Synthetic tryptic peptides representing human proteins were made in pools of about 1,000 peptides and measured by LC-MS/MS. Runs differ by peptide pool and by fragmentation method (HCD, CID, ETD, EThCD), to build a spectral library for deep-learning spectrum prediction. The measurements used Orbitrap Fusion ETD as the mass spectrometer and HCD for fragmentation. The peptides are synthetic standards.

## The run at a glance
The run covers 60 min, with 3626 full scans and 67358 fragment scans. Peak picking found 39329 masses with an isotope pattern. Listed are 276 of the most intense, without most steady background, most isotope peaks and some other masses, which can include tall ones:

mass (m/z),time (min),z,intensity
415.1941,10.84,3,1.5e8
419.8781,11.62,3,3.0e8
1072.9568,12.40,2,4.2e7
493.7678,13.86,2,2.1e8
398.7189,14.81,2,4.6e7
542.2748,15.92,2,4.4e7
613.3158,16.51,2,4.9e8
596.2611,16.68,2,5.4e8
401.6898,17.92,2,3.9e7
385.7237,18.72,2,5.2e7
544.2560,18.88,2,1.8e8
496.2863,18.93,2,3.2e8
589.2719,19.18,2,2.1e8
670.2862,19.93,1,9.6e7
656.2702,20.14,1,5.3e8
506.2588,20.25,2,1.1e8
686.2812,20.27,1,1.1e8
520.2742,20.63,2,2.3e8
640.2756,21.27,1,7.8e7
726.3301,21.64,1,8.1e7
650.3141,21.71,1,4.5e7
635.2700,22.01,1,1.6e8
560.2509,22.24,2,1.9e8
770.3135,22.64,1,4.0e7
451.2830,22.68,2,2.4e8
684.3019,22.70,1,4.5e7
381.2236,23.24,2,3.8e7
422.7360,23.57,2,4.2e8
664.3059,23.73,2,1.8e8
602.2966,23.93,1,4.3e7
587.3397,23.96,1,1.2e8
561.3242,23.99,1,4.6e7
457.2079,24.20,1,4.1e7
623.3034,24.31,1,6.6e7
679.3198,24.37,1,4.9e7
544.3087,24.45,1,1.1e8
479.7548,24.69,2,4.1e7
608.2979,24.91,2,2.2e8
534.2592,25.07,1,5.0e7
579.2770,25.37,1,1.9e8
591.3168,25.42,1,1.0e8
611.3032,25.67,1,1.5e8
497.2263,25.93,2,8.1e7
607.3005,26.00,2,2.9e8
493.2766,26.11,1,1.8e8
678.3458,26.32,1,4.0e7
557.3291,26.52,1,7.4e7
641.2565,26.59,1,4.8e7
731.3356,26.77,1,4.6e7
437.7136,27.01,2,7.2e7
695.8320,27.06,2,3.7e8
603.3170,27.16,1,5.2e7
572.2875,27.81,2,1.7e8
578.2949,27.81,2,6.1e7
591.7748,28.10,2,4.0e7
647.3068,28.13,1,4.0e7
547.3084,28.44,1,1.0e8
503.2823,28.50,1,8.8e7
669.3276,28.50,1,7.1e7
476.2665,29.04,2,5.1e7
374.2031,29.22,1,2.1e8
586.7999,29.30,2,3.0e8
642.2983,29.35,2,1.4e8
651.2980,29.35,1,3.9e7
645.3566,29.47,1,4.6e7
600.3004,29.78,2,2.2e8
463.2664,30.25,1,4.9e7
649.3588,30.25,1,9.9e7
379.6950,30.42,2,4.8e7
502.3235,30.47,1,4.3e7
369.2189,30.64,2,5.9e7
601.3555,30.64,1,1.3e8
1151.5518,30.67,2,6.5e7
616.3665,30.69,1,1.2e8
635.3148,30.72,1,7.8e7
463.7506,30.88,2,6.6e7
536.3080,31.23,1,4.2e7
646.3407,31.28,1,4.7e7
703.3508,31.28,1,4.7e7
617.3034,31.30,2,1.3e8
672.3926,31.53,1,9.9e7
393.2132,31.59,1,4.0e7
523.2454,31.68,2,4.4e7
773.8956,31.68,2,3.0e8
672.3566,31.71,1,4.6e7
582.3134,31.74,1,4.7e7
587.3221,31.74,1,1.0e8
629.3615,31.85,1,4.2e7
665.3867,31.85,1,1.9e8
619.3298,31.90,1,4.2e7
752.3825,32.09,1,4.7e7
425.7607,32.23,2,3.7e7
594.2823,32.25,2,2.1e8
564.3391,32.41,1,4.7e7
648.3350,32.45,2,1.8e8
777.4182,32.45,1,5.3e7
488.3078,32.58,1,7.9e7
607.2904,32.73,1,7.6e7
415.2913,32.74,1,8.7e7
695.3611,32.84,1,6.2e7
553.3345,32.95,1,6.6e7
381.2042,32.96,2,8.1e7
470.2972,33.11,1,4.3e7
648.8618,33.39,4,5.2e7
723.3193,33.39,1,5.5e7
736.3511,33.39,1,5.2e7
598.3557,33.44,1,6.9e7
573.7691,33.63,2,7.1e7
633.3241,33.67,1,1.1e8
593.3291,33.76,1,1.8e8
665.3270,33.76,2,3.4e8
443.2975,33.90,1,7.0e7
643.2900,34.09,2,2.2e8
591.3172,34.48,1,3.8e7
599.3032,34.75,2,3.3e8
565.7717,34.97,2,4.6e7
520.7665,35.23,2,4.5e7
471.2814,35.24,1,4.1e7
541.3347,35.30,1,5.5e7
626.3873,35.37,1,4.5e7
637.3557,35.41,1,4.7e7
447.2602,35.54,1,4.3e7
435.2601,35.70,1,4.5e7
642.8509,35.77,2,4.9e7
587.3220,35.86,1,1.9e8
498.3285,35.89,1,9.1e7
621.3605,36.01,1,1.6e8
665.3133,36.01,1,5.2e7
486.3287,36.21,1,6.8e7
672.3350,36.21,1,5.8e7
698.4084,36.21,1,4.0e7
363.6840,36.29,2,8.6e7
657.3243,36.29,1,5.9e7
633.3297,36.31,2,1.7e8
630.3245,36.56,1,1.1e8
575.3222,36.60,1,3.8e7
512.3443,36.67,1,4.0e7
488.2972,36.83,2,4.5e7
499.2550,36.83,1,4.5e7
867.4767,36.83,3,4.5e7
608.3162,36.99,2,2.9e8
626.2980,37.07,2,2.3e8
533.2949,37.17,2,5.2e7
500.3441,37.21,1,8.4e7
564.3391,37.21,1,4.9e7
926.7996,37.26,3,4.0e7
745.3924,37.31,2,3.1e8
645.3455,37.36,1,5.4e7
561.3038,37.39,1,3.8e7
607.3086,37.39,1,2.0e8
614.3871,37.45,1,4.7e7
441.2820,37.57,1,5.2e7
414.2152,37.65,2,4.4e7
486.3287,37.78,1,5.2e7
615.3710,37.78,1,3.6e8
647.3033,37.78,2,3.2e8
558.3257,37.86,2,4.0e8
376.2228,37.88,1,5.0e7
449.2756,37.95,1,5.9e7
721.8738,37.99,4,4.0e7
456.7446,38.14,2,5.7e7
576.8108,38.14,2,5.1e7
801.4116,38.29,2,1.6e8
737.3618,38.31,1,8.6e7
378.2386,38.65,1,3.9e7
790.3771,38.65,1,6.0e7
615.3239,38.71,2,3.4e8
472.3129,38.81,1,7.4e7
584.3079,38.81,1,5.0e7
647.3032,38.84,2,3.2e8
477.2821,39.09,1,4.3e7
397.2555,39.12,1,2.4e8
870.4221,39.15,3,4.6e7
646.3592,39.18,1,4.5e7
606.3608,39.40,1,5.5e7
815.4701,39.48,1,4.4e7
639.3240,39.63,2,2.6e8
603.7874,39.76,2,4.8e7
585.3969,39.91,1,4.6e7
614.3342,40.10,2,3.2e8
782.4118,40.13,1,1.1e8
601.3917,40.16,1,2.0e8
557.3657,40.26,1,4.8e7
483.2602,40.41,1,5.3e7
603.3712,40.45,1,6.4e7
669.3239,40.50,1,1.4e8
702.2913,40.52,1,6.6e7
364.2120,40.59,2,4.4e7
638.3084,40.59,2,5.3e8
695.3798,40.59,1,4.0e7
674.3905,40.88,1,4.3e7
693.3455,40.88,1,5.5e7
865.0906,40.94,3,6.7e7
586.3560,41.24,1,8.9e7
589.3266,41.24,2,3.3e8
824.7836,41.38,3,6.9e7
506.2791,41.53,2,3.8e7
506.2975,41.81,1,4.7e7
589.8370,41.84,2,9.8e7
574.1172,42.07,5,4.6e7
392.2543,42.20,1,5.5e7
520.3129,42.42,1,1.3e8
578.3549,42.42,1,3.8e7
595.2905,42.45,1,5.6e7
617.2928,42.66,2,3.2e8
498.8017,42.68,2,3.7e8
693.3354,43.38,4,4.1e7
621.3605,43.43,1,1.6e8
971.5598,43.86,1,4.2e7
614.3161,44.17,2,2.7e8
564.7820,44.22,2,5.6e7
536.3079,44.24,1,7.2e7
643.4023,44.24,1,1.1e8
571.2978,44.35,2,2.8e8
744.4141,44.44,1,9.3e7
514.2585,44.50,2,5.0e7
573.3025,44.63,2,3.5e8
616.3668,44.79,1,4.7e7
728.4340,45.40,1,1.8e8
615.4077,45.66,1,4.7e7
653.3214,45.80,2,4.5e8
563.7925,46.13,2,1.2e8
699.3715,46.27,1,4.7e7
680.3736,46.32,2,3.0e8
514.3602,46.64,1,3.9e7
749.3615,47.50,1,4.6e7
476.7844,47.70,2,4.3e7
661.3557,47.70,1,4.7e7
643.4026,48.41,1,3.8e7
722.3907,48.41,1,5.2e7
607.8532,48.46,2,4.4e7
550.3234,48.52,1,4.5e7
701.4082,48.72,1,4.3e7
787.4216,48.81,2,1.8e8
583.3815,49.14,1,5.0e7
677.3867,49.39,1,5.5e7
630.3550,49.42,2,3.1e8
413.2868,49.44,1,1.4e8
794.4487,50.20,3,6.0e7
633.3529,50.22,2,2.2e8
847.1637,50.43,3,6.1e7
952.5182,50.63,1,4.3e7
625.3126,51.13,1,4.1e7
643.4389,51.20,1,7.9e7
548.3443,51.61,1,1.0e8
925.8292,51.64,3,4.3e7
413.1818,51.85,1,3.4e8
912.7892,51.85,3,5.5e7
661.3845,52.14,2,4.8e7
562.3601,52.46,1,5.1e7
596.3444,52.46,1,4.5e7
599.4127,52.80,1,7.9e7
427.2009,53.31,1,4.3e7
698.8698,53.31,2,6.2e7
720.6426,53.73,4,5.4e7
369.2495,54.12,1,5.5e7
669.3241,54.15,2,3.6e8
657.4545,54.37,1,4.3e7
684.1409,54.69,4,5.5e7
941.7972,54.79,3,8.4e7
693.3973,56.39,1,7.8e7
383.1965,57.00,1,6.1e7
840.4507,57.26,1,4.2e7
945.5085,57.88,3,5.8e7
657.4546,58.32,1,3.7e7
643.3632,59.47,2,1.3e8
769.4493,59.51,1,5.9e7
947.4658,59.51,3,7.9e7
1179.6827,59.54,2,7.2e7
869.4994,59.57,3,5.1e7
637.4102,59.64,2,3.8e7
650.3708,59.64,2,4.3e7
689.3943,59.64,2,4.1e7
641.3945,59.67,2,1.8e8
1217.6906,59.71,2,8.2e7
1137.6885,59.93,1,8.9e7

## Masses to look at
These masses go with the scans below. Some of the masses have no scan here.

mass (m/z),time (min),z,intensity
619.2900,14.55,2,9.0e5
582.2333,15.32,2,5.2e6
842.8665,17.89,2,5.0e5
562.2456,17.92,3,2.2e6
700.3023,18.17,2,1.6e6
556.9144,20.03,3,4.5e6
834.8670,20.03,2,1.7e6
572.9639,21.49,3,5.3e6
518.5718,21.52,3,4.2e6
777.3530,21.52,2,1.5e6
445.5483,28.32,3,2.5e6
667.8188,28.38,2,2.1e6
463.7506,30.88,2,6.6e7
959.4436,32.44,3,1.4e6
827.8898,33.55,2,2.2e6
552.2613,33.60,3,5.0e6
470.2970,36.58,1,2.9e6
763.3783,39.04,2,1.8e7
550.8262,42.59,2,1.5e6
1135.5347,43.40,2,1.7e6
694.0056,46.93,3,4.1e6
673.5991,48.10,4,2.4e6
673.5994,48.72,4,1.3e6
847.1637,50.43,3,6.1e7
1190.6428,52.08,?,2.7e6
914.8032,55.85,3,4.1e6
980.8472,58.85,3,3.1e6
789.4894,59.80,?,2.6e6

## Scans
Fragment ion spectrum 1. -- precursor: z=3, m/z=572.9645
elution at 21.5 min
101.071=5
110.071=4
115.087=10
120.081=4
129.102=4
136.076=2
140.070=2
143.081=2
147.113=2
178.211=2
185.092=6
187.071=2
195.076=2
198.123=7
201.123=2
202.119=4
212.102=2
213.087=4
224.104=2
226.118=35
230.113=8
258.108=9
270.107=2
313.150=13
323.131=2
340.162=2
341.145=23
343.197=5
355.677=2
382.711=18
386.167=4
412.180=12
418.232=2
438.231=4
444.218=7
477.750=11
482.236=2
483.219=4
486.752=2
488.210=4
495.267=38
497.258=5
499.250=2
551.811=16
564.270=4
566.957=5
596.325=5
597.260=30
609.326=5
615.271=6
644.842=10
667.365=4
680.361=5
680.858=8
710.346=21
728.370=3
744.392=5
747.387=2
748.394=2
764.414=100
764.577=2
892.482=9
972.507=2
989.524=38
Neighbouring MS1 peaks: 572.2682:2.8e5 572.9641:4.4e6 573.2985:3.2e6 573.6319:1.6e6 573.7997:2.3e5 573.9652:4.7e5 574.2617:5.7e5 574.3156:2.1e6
Possible peptides: {"QTGAAADIPQPAVRHQG": "99%"}
Peak annotations: a1 at 101.071, imm(H) at 110.071, int AA-CO at 115.087, int AA at 143.081, y2-NH3 at 187.071, int PQ-CO at 198.123, a2 at 202.119, b2-H2O at 212.102, b2-NH3 at 213.087, int PQ at 226.118, b2 at 230.113, int AAD at 258.108, b3-NH3 at 270.107, b4-H2O at 340.162, y7^2 at 382.711, b5-NH3 at 412.180, y8-NH3^2 at 438.231, b6-H2O at 482.236, b6-NH3 at 483.219, y9-NH3^2 at 486.752, y9^2 at 495.267, y4 at 497.258, y10^2 at 551.811, p-H2O^3 at 566.957, y5 at 596.325, b7-H2O at 597.260, y11^2 at 609.326, b7 at 615.271, y12^2 at 644.842, y6 at 667.365, y13^2 at 680.361, b8-H2O at 710.346, b8 at 728.370, y15^2 at 744.392, y7-NH3 at 747.387, b15-H2O^2 at 748.394, y7 at 764.414, y8 at 892.482, y9-NH3 at 972.507, y9 at 989.524

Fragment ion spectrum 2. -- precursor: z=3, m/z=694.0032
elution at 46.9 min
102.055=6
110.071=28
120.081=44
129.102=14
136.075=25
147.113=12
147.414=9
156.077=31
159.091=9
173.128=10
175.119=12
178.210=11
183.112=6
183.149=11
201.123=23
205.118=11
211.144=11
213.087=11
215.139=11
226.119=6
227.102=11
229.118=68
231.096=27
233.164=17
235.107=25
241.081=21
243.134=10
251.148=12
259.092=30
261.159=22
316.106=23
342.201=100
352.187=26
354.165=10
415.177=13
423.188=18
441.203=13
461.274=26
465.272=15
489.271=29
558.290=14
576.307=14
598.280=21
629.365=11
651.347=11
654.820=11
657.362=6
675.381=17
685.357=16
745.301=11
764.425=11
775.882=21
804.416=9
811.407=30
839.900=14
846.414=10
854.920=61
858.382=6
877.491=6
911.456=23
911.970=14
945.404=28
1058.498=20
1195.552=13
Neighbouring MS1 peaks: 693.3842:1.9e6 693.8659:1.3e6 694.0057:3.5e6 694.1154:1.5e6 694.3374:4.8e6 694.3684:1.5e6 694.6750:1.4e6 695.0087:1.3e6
Possible peptides: {"EELSAELLHLSLNTDVC[+57.0215]H": "99%"}
Peak annotations: a1 at 102.055, imm(H) at 110.071, y1 at 156.077, a2 at 231.096, b2-H2O at 241.081, b2 at 259.092, y2 at 316.106, b3-H2O at 354.165, y3 at 415.177, b4-H2O at 441.203, y10^2 at 598.280, y11^2 at 654.820, y6 at 745.301, y14^2 at 811.407, y15-NH3^2 at 846.414, y15^2 at 854.920, y7 at 858.382, y16^2 at 911.456, y16^2 isotope at 911.970, y8 at 945.404, y9 at 1058.498, y10 at 1195.552

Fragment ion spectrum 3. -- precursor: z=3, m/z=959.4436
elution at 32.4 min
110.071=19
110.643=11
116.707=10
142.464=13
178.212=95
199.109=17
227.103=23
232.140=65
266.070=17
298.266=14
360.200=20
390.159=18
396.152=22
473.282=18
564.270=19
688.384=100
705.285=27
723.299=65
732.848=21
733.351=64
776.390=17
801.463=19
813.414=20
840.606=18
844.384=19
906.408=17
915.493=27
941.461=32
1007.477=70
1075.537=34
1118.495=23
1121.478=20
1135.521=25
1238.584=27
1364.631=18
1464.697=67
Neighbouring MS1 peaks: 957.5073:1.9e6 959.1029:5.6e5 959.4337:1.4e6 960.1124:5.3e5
Possible peptides: unassigned

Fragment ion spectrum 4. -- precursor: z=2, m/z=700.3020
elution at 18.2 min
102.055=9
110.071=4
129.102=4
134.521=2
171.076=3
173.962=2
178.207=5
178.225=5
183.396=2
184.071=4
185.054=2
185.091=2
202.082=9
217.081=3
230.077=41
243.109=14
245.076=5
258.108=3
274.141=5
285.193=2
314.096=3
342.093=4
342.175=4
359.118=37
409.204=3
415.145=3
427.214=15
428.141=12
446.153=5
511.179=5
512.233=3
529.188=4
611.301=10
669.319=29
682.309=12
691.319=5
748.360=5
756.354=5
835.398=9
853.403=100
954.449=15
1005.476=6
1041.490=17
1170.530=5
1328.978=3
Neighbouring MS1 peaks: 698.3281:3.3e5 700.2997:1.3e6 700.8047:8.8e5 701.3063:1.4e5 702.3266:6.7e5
Possible peptides: {"NDESTPSPTEVHS": "99%"}
Peak annotations: imm(E) at 102.055, imm(H) at 110.071, int PS at 185.091, a2 at 202.082, int ES at 217.081, b2 at 230.077, y2 at 243.109, int DE at 245.076, b3-NH3 at 342.093, y3 at 342.175, b3 at 359.118, y8^2 at 427.214, b4-H2O at 428.141, b4 at 446.153, y10-H2O^2 at 512.233, b5-H2O at 529.188, int PSPTEV at 611.301, y6 at 669.319, y7 at 756.354, y8-H2O at 835.398, y8 at 853.403, y9 at 954.449, y10 at 1041.490, y11 at 1170.530

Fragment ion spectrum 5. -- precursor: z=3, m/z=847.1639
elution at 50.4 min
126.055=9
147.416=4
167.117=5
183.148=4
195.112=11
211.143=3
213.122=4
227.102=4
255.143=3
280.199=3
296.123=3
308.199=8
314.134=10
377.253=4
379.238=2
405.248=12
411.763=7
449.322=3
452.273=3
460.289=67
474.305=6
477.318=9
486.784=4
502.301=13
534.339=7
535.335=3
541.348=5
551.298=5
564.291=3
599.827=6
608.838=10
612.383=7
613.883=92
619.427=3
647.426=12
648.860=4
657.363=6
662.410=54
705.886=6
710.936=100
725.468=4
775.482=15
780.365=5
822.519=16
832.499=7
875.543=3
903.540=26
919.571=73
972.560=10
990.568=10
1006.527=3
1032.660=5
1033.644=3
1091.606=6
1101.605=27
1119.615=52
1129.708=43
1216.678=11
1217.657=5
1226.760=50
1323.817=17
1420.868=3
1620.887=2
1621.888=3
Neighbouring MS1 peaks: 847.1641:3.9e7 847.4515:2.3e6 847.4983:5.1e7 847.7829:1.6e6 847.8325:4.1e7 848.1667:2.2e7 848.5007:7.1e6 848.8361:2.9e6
Possible peptides: {"ILIHGLQGASEPPPPLPPLAGVLPR": "99%"}
Peak annotations: int PP-CO at 167.117, int PL-CO at 183.148, int PP at 195.112, int PL at 211.143, int EP at 227.102, y2-NH3 at 255.143, int SEP-H2O at 296.123, int PPL at 308.199, int SEP at 314.134, b7-H2O^2 at 379.238, int PPPL at 405.248, y8^2 at 411.763, a4 at 449.322, b9^2 at 452.273, y9^2 at 460.289, b4 at 477.318, b10-H2O^2 at 486.784, int PPPPL at 502.301, b5 at 534.339, b5 isotope at 535.335, y5 at 541.348, b12-H2O^2 at 599.827, b12^2 at 608.838, y6 at 612.383, y12^2 at 613.883, a6 at 619.427, b6 at 647.426, b13^2 at 657.363, y13^2 at 662.410, b14^2 at 705.886, y14^2 at 710.936, y7 at 725.468, b7 at 775.482, y8 at 822.519, b8 at 832.499, a9 at 875.543, b9 at 903.540, y9 at 919.571, b10-H2O at 972.560, b10 at 990.568, y10 at 1032.660, y22-H2O^2 at 1091.606, b11-H2O at 1101.605, b11 at 1119.615, y11 at 1129.708, b12 at 1216.678, y12 at 1226.760, y13 at 1323.817, y14 at 1420.868

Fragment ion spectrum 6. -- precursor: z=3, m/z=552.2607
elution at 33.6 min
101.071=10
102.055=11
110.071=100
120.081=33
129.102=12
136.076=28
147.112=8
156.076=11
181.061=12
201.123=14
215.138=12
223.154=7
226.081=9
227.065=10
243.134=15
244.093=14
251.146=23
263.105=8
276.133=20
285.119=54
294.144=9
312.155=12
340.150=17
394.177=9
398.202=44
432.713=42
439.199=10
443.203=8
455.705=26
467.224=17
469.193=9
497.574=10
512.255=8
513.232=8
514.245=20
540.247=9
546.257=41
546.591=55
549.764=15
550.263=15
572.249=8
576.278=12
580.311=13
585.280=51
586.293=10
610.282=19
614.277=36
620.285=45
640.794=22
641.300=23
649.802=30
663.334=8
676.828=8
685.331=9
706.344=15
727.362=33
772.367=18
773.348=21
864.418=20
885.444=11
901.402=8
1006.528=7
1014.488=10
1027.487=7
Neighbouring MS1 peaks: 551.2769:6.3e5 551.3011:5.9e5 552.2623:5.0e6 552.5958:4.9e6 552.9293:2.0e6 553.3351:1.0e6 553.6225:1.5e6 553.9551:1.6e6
Possible peptides: {"QDLEAAYHITDIHE": "99%"}
Peak annotations: a1 at 101.071, imm(E) at 102.055, imm(H) at 110.071, imm(Y) at 136.076, int IT at 215.138, int HI-CO at 223.154, b2-H2O at 226.081, b2-NH3 at 227.065, int LE at 243.134, b2 at 244.093, int HI at 251.146, y2 at 285.119, b3-NH3 at 340.150, y3 at 398.202, y7^2 at 432.713, int AAYH at 443.203, b8-H2O^2 at 455.705, int HITD at 467.224, b4-NH3 at 469.193, y4 at 513.232, y8^2 at 514.245, p-H2O^3 at 546.257, p-NH3^3 at 546.591, y9^2 at 549.764, y9^2 isotope at 550.263, y10-H2O^2 at 576.278, y10^2 at 585.280, b6-H2O at 610.282, y5 at 614.277, b11-H2O^2 at 620.285, y11-H2O^2 at 640.794, y11-H2O^2 isotope at 641.300, y11^2 at 649.802, b12-H2O^2 at 676.828, y12^2 at 706.344, y6 at 727.362, b7-H2O at 773.348, y7 at 864.418, y8 at 1027.487

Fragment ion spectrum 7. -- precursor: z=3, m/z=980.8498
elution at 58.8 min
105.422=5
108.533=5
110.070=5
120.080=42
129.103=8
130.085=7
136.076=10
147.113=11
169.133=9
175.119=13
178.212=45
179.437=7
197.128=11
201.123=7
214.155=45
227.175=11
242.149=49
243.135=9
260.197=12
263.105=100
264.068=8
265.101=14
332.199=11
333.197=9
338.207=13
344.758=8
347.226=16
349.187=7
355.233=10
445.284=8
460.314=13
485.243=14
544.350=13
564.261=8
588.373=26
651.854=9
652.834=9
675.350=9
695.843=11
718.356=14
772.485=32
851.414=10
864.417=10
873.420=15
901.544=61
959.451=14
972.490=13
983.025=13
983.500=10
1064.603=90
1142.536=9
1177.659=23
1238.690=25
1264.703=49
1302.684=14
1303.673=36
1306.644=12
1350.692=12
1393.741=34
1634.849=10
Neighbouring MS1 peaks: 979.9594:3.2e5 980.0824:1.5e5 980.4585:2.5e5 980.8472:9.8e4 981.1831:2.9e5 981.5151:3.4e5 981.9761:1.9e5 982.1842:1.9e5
Possible peptides: {"QILM[+15.9949]EEKSPSFQLESLYEAIQLSLK": "99%"}
Peak annotations: imm(F) at 120.080, y1-H2O at 129.103, y1-NH3 at 130.085, imm(Y) at 136.076, y1 at 147.113, int SL at 201.123, a2 at 214.155, int IL at 227.175, b2 at 242.149, int LE at 243.135, y2 at 260.197, b3-NH3 at 338.207, y3 at 347.226, b3 at 355.233, y4 at 460.314, b4-NH3 at 485.243, y5 at 588.373, y7 at 772.485, b15-H2O^2 at 873.420, y8 at 901.544, y17^2 at 983.500, y9 at 1064.603, b10-NH3 at 1142.536, y10 at 1177.659, y11 at 1264.703, b11 at 1306.644, y12 at 1393.741, y14 at 1634.849

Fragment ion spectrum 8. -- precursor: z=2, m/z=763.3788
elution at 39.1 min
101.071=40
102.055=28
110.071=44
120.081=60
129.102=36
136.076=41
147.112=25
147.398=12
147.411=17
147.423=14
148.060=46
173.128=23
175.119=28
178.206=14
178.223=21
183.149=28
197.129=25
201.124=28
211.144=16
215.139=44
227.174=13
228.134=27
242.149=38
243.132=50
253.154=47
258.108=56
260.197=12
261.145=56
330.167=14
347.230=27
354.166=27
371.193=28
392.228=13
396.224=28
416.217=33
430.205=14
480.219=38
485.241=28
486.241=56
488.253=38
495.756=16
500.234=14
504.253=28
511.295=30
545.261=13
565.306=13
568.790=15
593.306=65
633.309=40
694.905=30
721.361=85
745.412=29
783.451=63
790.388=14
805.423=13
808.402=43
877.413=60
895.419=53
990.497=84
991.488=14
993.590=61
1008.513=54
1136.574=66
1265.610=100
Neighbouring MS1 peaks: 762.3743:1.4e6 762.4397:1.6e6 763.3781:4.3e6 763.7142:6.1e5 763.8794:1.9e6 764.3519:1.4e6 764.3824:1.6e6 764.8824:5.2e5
Possible peptides: {"DVQHLQSSLQELE": "99%"}
Peak annotations: imm(Q) at 101.071, imm(E) at 102.055, imm(H) at 110.071, y1 at 148.060, int SL-CO at 173.128, int SL at 201.124, int VQ at 228.134, int LQ at 242.149, y2-H2O at 243.132, int QE at 258.108, y2 at 261.145, int LQE at 371.193, int LQSS at 416.217, b4 at 480.219, b9-H2O^2 at 495.756, y4-H2O at 500.234, a5 at 565.306, b10^2 at 568.790, b5 at 593.306, b11^2 at 633.309, b6 at 721.361, b7-H2O at 790.388, b7 at 808.402, b8-H2O at 877.413, b8 at 895.419, b9-H2O at 990.497, b9-NH3 at 991.488, b9 at 1008.513, b10 at 1136.574, b11 at 1265.610

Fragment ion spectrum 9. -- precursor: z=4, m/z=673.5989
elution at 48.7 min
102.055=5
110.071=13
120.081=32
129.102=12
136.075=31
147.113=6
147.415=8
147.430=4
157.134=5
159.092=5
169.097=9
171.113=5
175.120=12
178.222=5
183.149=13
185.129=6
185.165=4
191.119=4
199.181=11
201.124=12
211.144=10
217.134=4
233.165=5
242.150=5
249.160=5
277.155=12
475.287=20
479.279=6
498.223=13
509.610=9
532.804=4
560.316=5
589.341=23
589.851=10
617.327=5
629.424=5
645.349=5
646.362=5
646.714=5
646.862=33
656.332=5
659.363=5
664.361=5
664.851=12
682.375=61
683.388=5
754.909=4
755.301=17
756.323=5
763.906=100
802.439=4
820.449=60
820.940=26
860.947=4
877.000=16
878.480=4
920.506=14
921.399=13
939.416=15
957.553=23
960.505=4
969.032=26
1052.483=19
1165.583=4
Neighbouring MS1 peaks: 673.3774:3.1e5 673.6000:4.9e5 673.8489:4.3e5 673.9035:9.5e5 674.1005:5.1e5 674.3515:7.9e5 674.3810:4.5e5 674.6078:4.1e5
Possible peptides: {"PGDLDQEPSLLYADLDHLALSRPR": "99%"}
Peak annotations: imm(E) at 102.055, imm(H) at 110.071, imm(Y) at 136.075, int LA-CO at 157.134, y1 at 175.120, int LA at 185.129, int SL at 201.124, int LY-CO at 249.160, int LY at 277.155, y8^2 at 475.287, b5 at 498.223, y13^3 at 509.610, y9^2 at 532.804, y10^2 at 589.341, y10^2 isotope at 589.851, y17^3 at 646.362, y11^2 at 646.862, y12^2 at 682.375, y13-H2O^2 at 754.909, y13^2 at 763.906, y14^2 at 820.449, y14^2 isotope at 820.940, y15^2 at 877.000, y16^2 at 920.506, b9-H2O at 921.399, b9 at 939.416, y17-NH3^2 at 960.505, y17^2 at 969.032, b10 at 1052.483, b11 at 1165.583

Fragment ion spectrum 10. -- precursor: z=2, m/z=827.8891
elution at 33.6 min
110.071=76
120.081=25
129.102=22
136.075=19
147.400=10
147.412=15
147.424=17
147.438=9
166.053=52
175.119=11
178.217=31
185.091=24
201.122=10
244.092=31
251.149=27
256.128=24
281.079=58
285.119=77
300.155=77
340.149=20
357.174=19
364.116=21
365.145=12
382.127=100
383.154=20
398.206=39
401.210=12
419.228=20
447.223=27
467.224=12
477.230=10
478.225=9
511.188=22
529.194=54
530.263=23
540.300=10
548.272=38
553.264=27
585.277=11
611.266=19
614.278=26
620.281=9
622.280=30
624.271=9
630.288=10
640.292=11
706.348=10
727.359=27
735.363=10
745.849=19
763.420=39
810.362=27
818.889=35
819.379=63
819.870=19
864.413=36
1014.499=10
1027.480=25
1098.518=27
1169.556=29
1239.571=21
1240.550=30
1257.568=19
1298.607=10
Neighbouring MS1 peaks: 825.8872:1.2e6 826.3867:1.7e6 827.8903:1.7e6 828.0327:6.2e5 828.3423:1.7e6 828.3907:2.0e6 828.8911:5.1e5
Same neutral mass as scan 6, at another charge and at about the same time. Shared peaks include scan 6's y2, y3, y5, y6, y7, y8, y10^2 and y12^2.
Possible peptides: {"QDLEAAYHITDIHE": "99%"}
Peak annotations: imm(H) at 110.071, imm(Y) at 136.075, b2 at 244.092, int HI at 251.149, y2 at 285.119, b3-NH3 at 340.149, b3 at 357.174, y3 at 398.206, int HITD at 467.224, y10^2 at 585.277, b6-NH3 at 611.266, y5 at 614.278, b11-H2O^2 at 620.281, y12^2 at 706.348, y6 at 727.359, b13-NH3^2 at 745.849, p-H2O^2 at 818.889, p-NH3^2 at 819.379, p-NH3^2 isotope at 819.870, y7 at 864.413, y8 at 1027.480, y9 at 1098.518, y10 at 1169.556, b11-H2O at 1239.571, b11-NH3 at 1240.550, b11 at 1257.568, y11 at 1298.607

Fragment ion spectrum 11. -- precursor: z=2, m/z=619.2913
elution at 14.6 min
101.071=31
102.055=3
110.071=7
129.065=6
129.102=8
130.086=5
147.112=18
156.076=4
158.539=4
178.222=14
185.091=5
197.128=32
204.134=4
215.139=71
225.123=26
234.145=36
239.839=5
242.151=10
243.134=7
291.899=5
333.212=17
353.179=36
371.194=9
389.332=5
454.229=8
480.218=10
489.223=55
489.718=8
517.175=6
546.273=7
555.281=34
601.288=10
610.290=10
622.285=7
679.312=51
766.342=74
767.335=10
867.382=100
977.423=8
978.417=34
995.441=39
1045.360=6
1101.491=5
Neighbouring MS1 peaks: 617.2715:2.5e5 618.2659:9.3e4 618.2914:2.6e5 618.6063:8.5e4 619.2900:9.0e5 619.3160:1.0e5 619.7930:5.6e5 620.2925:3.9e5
Possible peptides: {"EIQTSGC[+57.0215]EVSK": "99%"}
Peak annotations: imm(Q) at 101.071, a1 at 102.055, y1-H2O at 129.102, y1-NH3 at 130.086, y1 at 147.112, a2 at 215.139, b2-H2O at 225.123, y2 at 234.145, int IQ at 242.151, b2 at 243.134, y3 at 333.212, b3-H2O at 353.179, b3 at 371.194, b4-H2O at 454.229, y9-H2O^2 at 489.223, y9-NH3^2 at 489.718, p-H2O^2 at 610.290, y5 at 622.285, y6 at 679.312, y7 at 766.342, y7 isotope at 767.335, y8 at 867.382, y9-H2O at 977.423, y9-NH3 at 978.417, y9 at 995.441

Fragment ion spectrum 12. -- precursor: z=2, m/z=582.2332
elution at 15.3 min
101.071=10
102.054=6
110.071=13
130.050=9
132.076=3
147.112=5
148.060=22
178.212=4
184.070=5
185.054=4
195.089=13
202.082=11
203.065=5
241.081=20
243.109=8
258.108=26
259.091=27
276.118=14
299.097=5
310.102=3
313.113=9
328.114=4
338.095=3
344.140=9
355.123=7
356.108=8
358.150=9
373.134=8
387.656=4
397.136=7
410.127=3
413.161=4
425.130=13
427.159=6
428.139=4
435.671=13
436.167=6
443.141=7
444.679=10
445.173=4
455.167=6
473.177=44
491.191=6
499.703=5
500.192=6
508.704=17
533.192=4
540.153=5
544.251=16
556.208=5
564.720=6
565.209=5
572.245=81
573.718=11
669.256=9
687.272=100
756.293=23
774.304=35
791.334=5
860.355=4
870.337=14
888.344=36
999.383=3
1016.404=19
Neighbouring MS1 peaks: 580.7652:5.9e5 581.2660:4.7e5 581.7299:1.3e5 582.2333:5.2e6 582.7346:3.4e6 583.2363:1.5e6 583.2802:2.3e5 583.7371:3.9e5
Possible peptides: {"HGYDVDSNQE": "99%"}
Peak annotations: imm(Q) at 101.071, imm(E) at 102.054, imm(H) at 110.071, y1-H2O at 130.050, y1 at 148.060, int SN-H2O at 184.070, int DS-H2O at 185.054, b2 at 195.089, int SN at 202.082, int DS at 203.065, int NQ at 243.109, y2-H2O at 258.108, y2-NH3 at 259.091, y2 at 276.118, b6^2 at 344.140, b3 at 358.150, y3-NH3 at 373.134, b7^2 at 387.656, b8-H2O^2 at 435.671, b8-NH3^2 at 436.167, b8^2 at 444.679, int DSNQ at 445.173, b4-H2O at 455.167, b4 at 473.177, b9-H2O^2 at 499.703, b9-NH3^2 at 500.192, b9^2 at 508.704, a5 at 544.251, b5 at 572.245, p-NH3^2 at 573.718, b6-H2O at 669.256, b6 at 687.272, b7-H2O at 756.293, b7 at 774.304, a8 at 860.355, b8-H2O at 870.337, b8 at 888.344, b9-NH3 at 999.383, b9 at 1016.404

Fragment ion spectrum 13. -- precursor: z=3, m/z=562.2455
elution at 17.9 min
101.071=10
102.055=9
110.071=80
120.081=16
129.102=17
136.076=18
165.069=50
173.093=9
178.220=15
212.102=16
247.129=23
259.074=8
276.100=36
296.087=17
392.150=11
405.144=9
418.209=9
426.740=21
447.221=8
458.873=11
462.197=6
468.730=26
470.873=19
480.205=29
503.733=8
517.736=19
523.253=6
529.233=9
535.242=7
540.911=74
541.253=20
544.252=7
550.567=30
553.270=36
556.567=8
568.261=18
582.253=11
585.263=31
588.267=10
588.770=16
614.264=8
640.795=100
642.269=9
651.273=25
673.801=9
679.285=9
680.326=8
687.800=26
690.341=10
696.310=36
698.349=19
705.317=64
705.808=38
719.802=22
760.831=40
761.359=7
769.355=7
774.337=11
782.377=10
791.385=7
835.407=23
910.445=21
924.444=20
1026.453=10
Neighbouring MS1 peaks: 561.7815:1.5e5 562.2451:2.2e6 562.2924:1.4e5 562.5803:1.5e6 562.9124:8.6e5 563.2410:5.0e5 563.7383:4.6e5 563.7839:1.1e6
Possible peptides: {"M[+15.9949]QESQETHISNHLD": "99%"}
Peak annotations: imm(Q) at 101.071, imm(E) at 102.055, imm(H) at 110.071, b2-CH4SO at 212.102, y2 at 247.129, b2-NH3 at 259.074, b2 at 276.100, b3 at 405.144, y7^2 at 418.209, y8^2 at 468.730, p-CH4SO^3 at 540.911, p-CH4SO^3 isotope at 541.253, p-NH3^3 at 556.567, y5 at 585.263, y10-H2O^2 at 588.267, y10-NH3^2 at 588.770, y11^2 at 640.795, b11-H2O^2 at 642.269, b11^2 at 651.273, y6-H2O at 680.326, y12-H2O^2 at 696.310, y6 at 698.349, y12^2 at 705.317, y12^2 isotope at 705.808, b12^2 at 719.802, y13-NH3^2 at 760.831, y13^2 at 769.355, y7 at 835.407

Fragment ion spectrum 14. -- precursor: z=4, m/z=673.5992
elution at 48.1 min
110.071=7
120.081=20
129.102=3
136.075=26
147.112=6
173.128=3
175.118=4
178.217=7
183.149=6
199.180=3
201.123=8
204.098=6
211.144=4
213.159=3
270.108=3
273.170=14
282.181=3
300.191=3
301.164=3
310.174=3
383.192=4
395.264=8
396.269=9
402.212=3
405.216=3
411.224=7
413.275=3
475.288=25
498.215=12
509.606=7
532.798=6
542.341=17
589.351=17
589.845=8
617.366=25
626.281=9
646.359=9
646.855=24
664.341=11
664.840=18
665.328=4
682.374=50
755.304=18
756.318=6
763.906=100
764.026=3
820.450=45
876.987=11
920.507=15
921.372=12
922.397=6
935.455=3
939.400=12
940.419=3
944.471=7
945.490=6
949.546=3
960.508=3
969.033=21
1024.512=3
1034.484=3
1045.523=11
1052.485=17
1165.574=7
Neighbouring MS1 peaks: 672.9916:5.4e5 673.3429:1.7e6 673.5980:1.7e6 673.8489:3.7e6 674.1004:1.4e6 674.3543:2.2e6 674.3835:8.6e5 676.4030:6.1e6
Same precursor as scan 9. The peaks in common include that scan's y12^2, y13^2, y13^3, y14^2, y15^2, y16^2, y17^2 and y17^3.
Possible peptides: {"PGDLDQEPSLLYADLDHLALSRPR": "99%"}
Peak annotations: imm(H) at 110.071, imm(Y) at 136.075, int SL-CO at 173.128, y1 at 175.118, int SL at 201.123, b3 at 270.108, b4 at 383.192, y8^2 at 475.288, b5 at 498.215, y13^3 at 509.606, y9^2 at 532.798, y10^2 at 589.351, y10^2 isotope at 589.845, b6 at 626.281, y17^3 at 646.359, y11^2 at 646.855, y12^2 at 682.374, y13^2 at 763.906, y14^2 at 820.450, y15^2 at 876.987, y16^2 at 920.507, b9 at 939.400, b9 isotope at 940.419, y17-NH3^2 at 960.508, y17^2 at 969.033, b10-H2O at 1034.484, b10 at 1052.485, b11 at 1165.574

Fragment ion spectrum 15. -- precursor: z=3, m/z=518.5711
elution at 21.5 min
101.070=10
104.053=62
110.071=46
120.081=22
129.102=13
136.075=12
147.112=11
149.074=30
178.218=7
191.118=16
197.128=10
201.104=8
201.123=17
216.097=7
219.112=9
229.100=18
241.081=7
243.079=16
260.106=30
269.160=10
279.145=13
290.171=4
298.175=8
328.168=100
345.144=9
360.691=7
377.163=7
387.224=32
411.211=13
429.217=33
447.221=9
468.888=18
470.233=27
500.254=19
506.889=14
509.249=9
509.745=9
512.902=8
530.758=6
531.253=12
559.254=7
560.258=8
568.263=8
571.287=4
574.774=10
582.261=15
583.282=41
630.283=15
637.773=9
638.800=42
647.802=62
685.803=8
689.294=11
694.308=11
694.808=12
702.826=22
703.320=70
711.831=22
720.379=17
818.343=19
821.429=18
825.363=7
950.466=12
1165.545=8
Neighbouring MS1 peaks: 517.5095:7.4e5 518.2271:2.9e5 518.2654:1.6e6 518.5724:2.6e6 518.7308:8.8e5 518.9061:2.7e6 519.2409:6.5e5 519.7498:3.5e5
Possible peptides: {"MQESQETHISNHL": "99%"}
Peak annotations: imm(Q) at 101.070, imm(M) at 104.053, imm(H) at 110.071, int IS at 201.123, int SQ at 216.097, b2-NH3 at 243.079, b2 at 260.106, y2 at 269.160, int QES at 345.144, y6^2 at 360.691, y7^2 at 411.211, y4 at 470.233, p-NH3^3 at 512.902, y9-H2O^2 at 530.758, y9-NH3^2 at 531.253, y10-NH3^2 at 574.774, y10^2 at 583.282, y11-H2O^2 at 638.800, y11^2 at 647.802, y6 at 720.379, y7 at 821.429, y8 at 950.466, y10 at 1165.545

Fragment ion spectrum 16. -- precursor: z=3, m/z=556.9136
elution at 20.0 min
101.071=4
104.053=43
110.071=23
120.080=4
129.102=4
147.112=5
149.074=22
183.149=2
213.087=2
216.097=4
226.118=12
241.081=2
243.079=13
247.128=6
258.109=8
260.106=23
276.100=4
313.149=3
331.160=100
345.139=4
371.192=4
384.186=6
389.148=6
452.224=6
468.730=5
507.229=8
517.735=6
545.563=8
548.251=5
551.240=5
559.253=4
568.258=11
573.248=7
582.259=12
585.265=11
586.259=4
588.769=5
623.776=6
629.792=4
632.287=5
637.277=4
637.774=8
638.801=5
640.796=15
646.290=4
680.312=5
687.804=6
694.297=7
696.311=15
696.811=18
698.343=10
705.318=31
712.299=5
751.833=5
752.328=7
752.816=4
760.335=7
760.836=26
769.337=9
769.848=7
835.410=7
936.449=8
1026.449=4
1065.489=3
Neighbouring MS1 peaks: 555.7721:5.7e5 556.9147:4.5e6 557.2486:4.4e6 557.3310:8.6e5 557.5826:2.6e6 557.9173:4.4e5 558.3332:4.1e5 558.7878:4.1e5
Compared with scan 13, the neutral mass is about 16.00 Da lighter. Recurring here: that scan's y2, y5, y6, y7, y8^2, y11^2, y12^2 and y13^2. Shifted by that mass: scan 13's b2 to 260.106, b3 to 389.148.
Possible peptides: {"MQESQETHISNHLD": "99%"}
Peak annotations: imm(Q) at 101.071, imm(M) at 104.053, imm(H) at 110.071, int SQ at 216.097, b2-NH3 at 243.079, y2 at 247.128, int QE at 258.109, b2 at 260.106, int QES at 345.139, y3 at 384.186, b3 at 389.148, int HISN at 452.224, y8^2 at 468.730, p-NH3^3 at 551.240, y5 at 585.265, b10^2 at 586.259, y10-NH3^2 at 588.769, y11-NH3^2 at 632.287, y11^2 at 640.796, y12-H2O^2 at 696.311, y12-NH3^2 at 696.811, y6 at 698.343, y12^2 at 705.318, y13-H2O^2 at 760.335, y13-NH3^2 at 760.836, y13^2 at 769.337, y13^2 isotope at 769.848, y7 at 835.410, y8 at 936.449, y9 at 1065.489

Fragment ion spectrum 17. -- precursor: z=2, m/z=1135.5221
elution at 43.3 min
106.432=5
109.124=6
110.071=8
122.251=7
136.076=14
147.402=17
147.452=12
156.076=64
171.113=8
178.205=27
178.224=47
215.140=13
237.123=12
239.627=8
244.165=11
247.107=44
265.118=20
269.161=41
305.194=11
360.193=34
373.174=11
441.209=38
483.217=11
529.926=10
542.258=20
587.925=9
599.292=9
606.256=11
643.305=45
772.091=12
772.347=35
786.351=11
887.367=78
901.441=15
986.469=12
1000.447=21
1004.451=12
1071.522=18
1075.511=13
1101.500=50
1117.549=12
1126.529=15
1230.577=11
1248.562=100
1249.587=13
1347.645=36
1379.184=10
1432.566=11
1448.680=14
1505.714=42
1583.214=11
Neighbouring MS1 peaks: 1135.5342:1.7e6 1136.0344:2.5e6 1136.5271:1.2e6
Possible peptides: {"YTLSGDGAGTVFTIDETTGDIH": "99%"}
Peak annotations: imm(H) at 110.071, imm(Y) at 136.076, y1 at 156.076, int TL at 215.140, a2 at 237.123, b2-H2O at 247.107, b2 at 265.118, y2 at 269.161, b3-H2O at 360.193, int LSGD at 373.174, y4 at 441.209, y5 at 542.258, y6 at 643.305, y7 at 772.347, y8 at 887.367, y9 at 1000.447, b11-H2O at 1004.451, y10 at 1101.500, p-H2O^2 at 1126.529, y11-H2O at 1230.577, y11 at 1248.562, y12 at 1347.645, y13 at 1448.680, y14 at 1505.714

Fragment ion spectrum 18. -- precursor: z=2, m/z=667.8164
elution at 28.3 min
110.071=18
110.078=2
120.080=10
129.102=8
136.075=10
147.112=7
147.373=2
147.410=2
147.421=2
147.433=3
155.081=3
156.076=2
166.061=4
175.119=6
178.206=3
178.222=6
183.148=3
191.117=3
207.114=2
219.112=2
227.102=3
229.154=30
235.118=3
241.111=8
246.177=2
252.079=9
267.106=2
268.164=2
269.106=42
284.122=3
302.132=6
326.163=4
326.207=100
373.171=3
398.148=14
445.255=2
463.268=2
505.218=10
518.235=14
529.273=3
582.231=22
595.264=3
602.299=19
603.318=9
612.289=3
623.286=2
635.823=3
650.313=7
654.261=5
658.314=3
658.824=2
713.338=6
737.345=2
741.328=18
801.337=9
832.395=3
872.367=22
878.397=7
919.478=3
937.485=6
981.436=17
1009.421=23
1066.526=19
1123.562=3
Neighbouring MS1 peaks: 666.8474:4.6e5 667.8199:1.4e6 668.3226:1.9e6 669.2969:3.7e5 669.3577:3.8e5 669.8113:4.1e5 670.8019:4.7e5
Possible peptides: {"MHEQQFAHPPL": "99%"}
Peak annotations: imm(H) at 110.071, imm(F) at 120.080, int FA-CO at 191.117, int FA at 219.112, y2 at 229.154, int HP at 235.118, a2 at 241.111, int HE at 267.106, b2 at 269.106, y3 at 326.207, b3 at 398.148, y4-H2O at 445.255, y4 at 463.268, b8^2 at 505.218, y10^2 at 602.299, b5 at 654.261, p-H2O^2 at 658.824, b6 at 801.337, b7 at 872.367, y8 at 937.485, a8 at 981.436, b8 at 1009.421, y9 at 1066.526

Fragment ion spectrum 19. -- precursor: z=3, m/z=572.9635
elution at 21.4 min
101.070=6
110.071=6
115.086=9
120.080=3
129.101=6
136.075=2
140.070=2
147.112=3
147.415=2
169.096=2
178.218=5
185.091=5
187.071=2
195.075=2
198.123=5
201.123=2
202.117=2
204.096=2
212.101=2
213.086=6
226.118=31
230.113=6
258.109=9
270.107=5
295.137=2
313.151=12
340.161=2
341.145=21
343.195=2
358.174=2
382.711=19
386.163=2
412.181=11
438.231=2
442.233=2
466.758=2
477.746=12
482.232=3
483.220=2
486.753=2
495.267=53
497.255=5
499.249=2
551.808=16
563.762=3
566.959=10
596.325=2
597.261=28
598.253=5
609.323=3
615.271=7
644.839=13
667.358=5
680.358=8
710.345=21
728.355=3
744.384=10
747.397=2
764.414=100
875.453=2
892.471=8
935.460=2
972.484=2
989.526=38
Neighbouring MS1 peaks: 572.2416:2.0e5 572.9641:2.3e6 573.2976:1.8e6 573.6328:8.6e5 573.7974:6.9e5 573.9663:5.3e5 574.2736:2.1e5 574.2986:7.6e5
Same precursor as scan 1 and at about the same time. Shared peaks include scan 1's y8, y9, y9^2, y10^2, y11^2, y12^2, y13^2 and y15^2.
Possible peptides: {"QTGAAADIPQPAVRHQG": "99%"}
Peak annotations: a1 at 101.070, imm(H) at 110.071, int PA at 169.096, y2-NH3 at 187.071, int PQ-CO at 198.123, a2 at 202.117, y2 at 204.096, b2-H2O at 212.101, b2-NH3 at 213.086, int PQ at 226.118, b2 at 230.113, int AAD at 258.109, b3-NH3 at 270.107, b4-H2O at 340.161, b4 at 358.174, y7^2 at 382.711, b5-NH3 at 412.181, y8-NH3^2 at 438.231, b6-H2O at 482.232, b6-NH3 at 483.220, y9-NH3^2 at 486.753, y9^2 at 495.267, y4 at 497.255, y10^2 at 551.808, p-H2O^3 at 566.959, y5 at 596.325, b7-H2O at 597.261, y11^2 at 609.323, b7 at 615.271, y12^2 at 644.839, y6 at 667.358, y13^2 at 680.358, b8-H2O at 710.345, b8 at 728.355, y15^2 at 744.384, y7 at 764.414, y8-NH3 at 875.453, y8 at 892.471, b10-H2O at 935.460, y9 at 989.526

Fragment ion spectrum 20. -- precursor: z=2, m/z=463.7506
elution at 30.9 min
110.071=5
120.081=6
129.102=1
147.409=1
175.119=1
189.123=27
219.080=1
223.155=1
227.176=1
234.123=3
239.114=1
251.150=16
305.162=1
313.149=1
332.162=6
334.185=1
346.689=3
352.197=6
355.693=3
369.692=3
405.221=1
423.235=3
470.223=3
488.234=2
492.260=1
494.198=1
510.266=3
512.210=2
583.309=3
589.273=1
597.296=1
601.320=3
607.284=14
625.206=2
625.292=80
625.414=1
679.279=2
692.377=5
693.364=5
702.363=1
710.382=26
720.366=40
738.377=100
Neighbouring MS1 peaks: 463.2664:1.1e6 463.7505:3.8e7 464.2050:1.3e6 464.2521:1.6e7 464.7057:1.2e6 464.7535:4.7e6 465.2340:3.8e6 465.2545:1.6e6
Possible peptides: {"LHTASDLLG": "99%"}
Peak annotations: imm(H) at 110.071, y2 at 189.123, a2 at 223.155, int LL at 227.176, int HT at 239.114, b2 at 251.150, b6^2 at 313.149, b3-H2O at 334.185, b3 at 352.197, b7^2 at 369.692, b4-H2O at 405.221, b4 at 423.235, b5-H2O at 492.260, b5 at 510.266, a6 at 597.296, b6-H2O at 607.284, b6 at 625.292, a7 at 710.382, b7-H2O at 720.366, b7 at 738.377

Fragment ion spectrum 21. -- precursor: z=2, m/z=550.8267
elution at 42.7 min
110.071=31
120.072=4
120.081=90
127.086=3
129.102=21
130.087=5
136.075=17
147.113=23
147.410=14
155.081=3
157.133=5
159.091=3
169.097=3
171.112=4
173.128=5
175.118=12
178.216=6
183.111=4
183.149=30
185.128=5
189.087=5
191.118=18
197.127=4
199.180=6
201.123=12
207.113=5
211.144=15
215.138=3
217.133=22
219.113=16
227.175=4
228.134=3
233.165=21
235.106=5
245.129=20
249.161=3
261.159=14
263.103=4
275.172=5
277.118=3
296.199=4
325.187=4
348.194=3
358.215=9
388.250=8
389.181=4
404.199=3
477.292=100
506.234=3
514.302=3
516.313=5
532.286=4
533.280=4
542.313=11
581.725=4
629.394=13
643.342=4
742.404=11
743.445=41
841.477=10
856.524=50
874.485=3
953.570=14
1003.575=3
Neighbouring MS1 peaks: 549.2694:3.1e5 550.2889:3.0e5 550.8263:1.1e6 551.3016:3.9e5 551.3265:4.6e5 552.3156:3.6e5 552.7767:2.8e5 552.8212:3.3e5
Possible peptides: {"FPLNLQLGAK": "99%"}
Peak annotations: imm(F) at 120.081, y1-H2O at 129.102, y1-NH3 at 130.087, y1 at 147.113, int LG at 171.112, int PL-CO at 183.149, y2-NH3 at 201.123, int PL at 211.144, a2 at 217.133, int LN at 228.134, b2 at 245.129, y3 at 275.172, int PLN at 325.187, b3 at 358.215, y4 at 388.250, y9^2 at 477.292, y5 at 516.313, p-NH3^2 at 542.313, y6 at 629.394, y7 at 743.445, y8 at 856.524, y9 at 953.570

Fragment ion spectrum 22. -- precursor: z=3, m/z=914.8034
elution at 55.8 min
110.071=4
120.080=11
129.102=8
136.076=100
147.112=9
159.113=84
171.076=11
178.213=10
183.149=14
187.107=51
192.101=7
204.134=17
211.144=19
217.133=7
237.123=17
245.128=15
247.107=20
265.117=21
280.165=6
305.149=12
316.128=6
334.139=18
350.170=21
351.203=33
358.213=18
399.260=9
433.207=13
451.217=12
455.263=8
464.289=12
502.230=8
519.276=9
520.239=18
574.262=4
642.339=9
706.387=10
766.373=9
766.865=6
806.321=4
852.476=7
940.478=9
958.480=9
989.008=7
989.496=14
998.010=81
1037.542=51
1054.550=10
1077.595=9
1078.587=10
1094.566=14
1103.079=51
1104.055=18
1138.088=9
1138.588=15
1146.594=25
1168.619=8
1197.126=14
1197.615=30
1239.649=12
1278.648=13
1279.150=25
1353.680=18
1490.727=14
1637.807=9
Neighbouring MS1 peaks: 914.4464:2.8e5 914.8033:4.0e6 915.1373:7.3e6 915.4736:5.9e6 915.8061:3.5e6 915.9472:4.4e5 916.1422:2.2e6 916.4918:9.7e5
Possible peptides: {"SVYTSPLPFIFHNTTPSFNQLFGK": "99%"}
Peak annotations: imm(H) at 110.071, imm(F) at 120.080, y1-H2O at 129.102, imm(Y) at 136.076, y1 at 147.112, a2 at 159.113, int PL-CO at 183.149, b2 at 187.107, y2 at 204.134, int PL at 211.144, int PF-CO at 217.133, int YT-CO at 237.123, int PF at 245.128, int YT-H2O at 247.107, int YT at 265.117, b3 at 350.170, y3 at 351.203, int LPF at 358.213, b4-H2O at 433.207, b4 at 451.217, int PLPF at 455.263, y4 at 464.289, y9^2 at 519.276, b5-H2O at 520.239, int PSFNQ at 574.262, int PFIFH at 642.339, y6 at 706.387, y17-H2O^2 at 989.008, y17-NH3^2 at 989.496, y17^2 at 998.010, y9 at 1037.542, y18^2 at 1054.550, y19-NH3^2 at 1094.566, y19^2 at 1103.079, y20-NH3^2 at 1138.088, y10 at 1138.588, y20^2 at 1146.594, y21^2 at 1197.126, y21^2 isotope at 1197.615, y22^2 at 1278.648, y22^2 isotope at 1279.150, y12 at 1353.680, y13 at 1490.727, y14 at 1637.807

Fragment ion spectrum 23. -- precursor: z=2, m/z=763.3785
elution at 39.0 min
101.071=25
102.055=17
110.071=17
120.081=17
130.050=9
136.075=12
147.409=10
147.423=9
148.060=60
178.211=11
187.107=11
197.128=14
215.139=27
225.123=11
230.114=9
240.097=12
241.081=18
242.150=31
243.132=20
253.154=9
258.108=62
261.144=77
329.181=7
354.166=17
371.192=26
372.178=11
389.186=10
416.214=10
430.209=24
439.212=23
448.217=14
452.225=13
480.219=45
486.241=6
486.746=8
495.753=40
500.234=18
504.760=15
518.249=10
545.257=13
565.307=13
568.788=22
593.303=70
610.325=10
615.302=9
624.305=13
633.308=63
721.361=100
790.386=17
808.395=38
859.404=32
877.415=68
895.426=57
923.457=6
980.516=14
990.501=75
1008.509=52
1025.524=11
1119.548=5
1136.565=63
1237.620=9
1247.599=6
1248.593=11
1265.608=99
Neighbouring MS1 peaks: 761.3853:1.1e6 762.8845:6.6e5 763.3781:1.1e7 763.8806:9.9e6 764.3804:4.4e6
Same precursor as scan 8 and at about the same time. The peaks in common include that scan's b8, b9, b10, b10^2, b11, b11^2, y1 and y2.
Possible peptides: {"DVQHLQSSLQELE": "99%"}
Peak annotations: imm(Q) at 101.071, imm(E) at 102.055, imm(H) at 110.071, y1-H2O at 130.050, y1 at 148.060, a2 at 187.107, int QE-CO at 230.114, int QE-H2O at 240.097, int LQ at 242.150, y2-H2O at 243.132, int QE at 258.108, y2 at 261.144, int LQS at 329.181, int LQE at 371.192, y3-H2O at 372.178, int LQSS at 416.214, b8-H2O^2 at 439.212, b8^2 at 448.217, a4 at 452.225, b4 at 480.219, b9-H2O^2 at 495.753, y4-H2O at 500.234, b9^2 at 504.760, y4 at 518.249, a5 at 565.307, b10^2 at 568.788, b5 at 593.303, b11-H2O^2 at 624.305, b11^2 at 633.308, b6 at 721.361, b7-H2O at 790.386, b7 at 808.395, b8-H2O at 877.415, b8 at 895.426, a9 at 980.516, b9-H2O at 990.501, b9 at 1008.509, b10-NH3 at 1119.548, b10 at 1136.565, a11 at 1237.620, b11-H2O at 1247.599, b11-NH3 at 1248.593, b11 at 1265.608

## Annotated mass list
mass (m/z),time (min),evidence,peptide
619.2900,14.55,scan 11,EIQTSGC[+57.0215]EVSK
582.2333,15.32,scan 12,HGYDVDSNQE
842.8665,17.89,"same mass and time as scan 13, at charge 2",M[+15.9949]QESQETHISNHLD
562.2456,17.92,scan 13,M[+15.9949]QESQETHISNHLD
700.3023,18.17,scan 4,NDESTPSPTEVHS
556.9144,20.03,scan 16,MQESQETHISNHLD
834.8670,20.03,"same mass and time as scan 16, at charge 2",MQESQETHISNHLD
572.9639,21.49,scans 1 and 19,QTGAAADIPQPAVRHQG
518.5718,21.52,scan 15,MQESQETHISNHL
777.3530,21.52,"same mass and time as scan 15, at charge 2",MQESQETHISNHL
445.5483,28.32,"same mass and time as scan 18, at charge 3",MHEQQFAHPPL
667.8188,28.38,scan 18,MHEQQFAHPPL
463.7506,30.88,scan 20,LHTASDLLG
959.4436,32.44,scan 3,unlabelled
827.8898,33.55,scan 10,QDLEAAYHITDIHE
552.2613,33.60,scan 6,QDLEAAYHITDIHE
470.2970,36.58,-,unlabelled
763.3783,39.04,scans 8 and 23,DVQHLQSSLQELE
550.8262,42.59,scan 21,FPLNLQLGAK
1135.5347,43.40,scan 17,YTLSGDGAGTVFTIDETTGDIH
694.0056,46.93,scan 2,EELSAELLHLSLNTDVC[+57.0215]H
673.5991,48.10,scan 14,PGDLDQEPSLLYADLDHLALSRPR
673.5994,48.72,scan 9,PGDLDQEPSLLYADLDHLALSRPR
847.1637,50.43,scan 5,ILIHGLQGASEPPPPLPPLAGVLPR
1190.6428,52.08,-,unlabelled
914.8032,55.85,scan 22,SVYTSPLPFIFHNTTPSFNQLFGK
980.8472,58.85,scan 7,QILM[+15.9949]EEKSPSFQLESLYEAIQLSLK
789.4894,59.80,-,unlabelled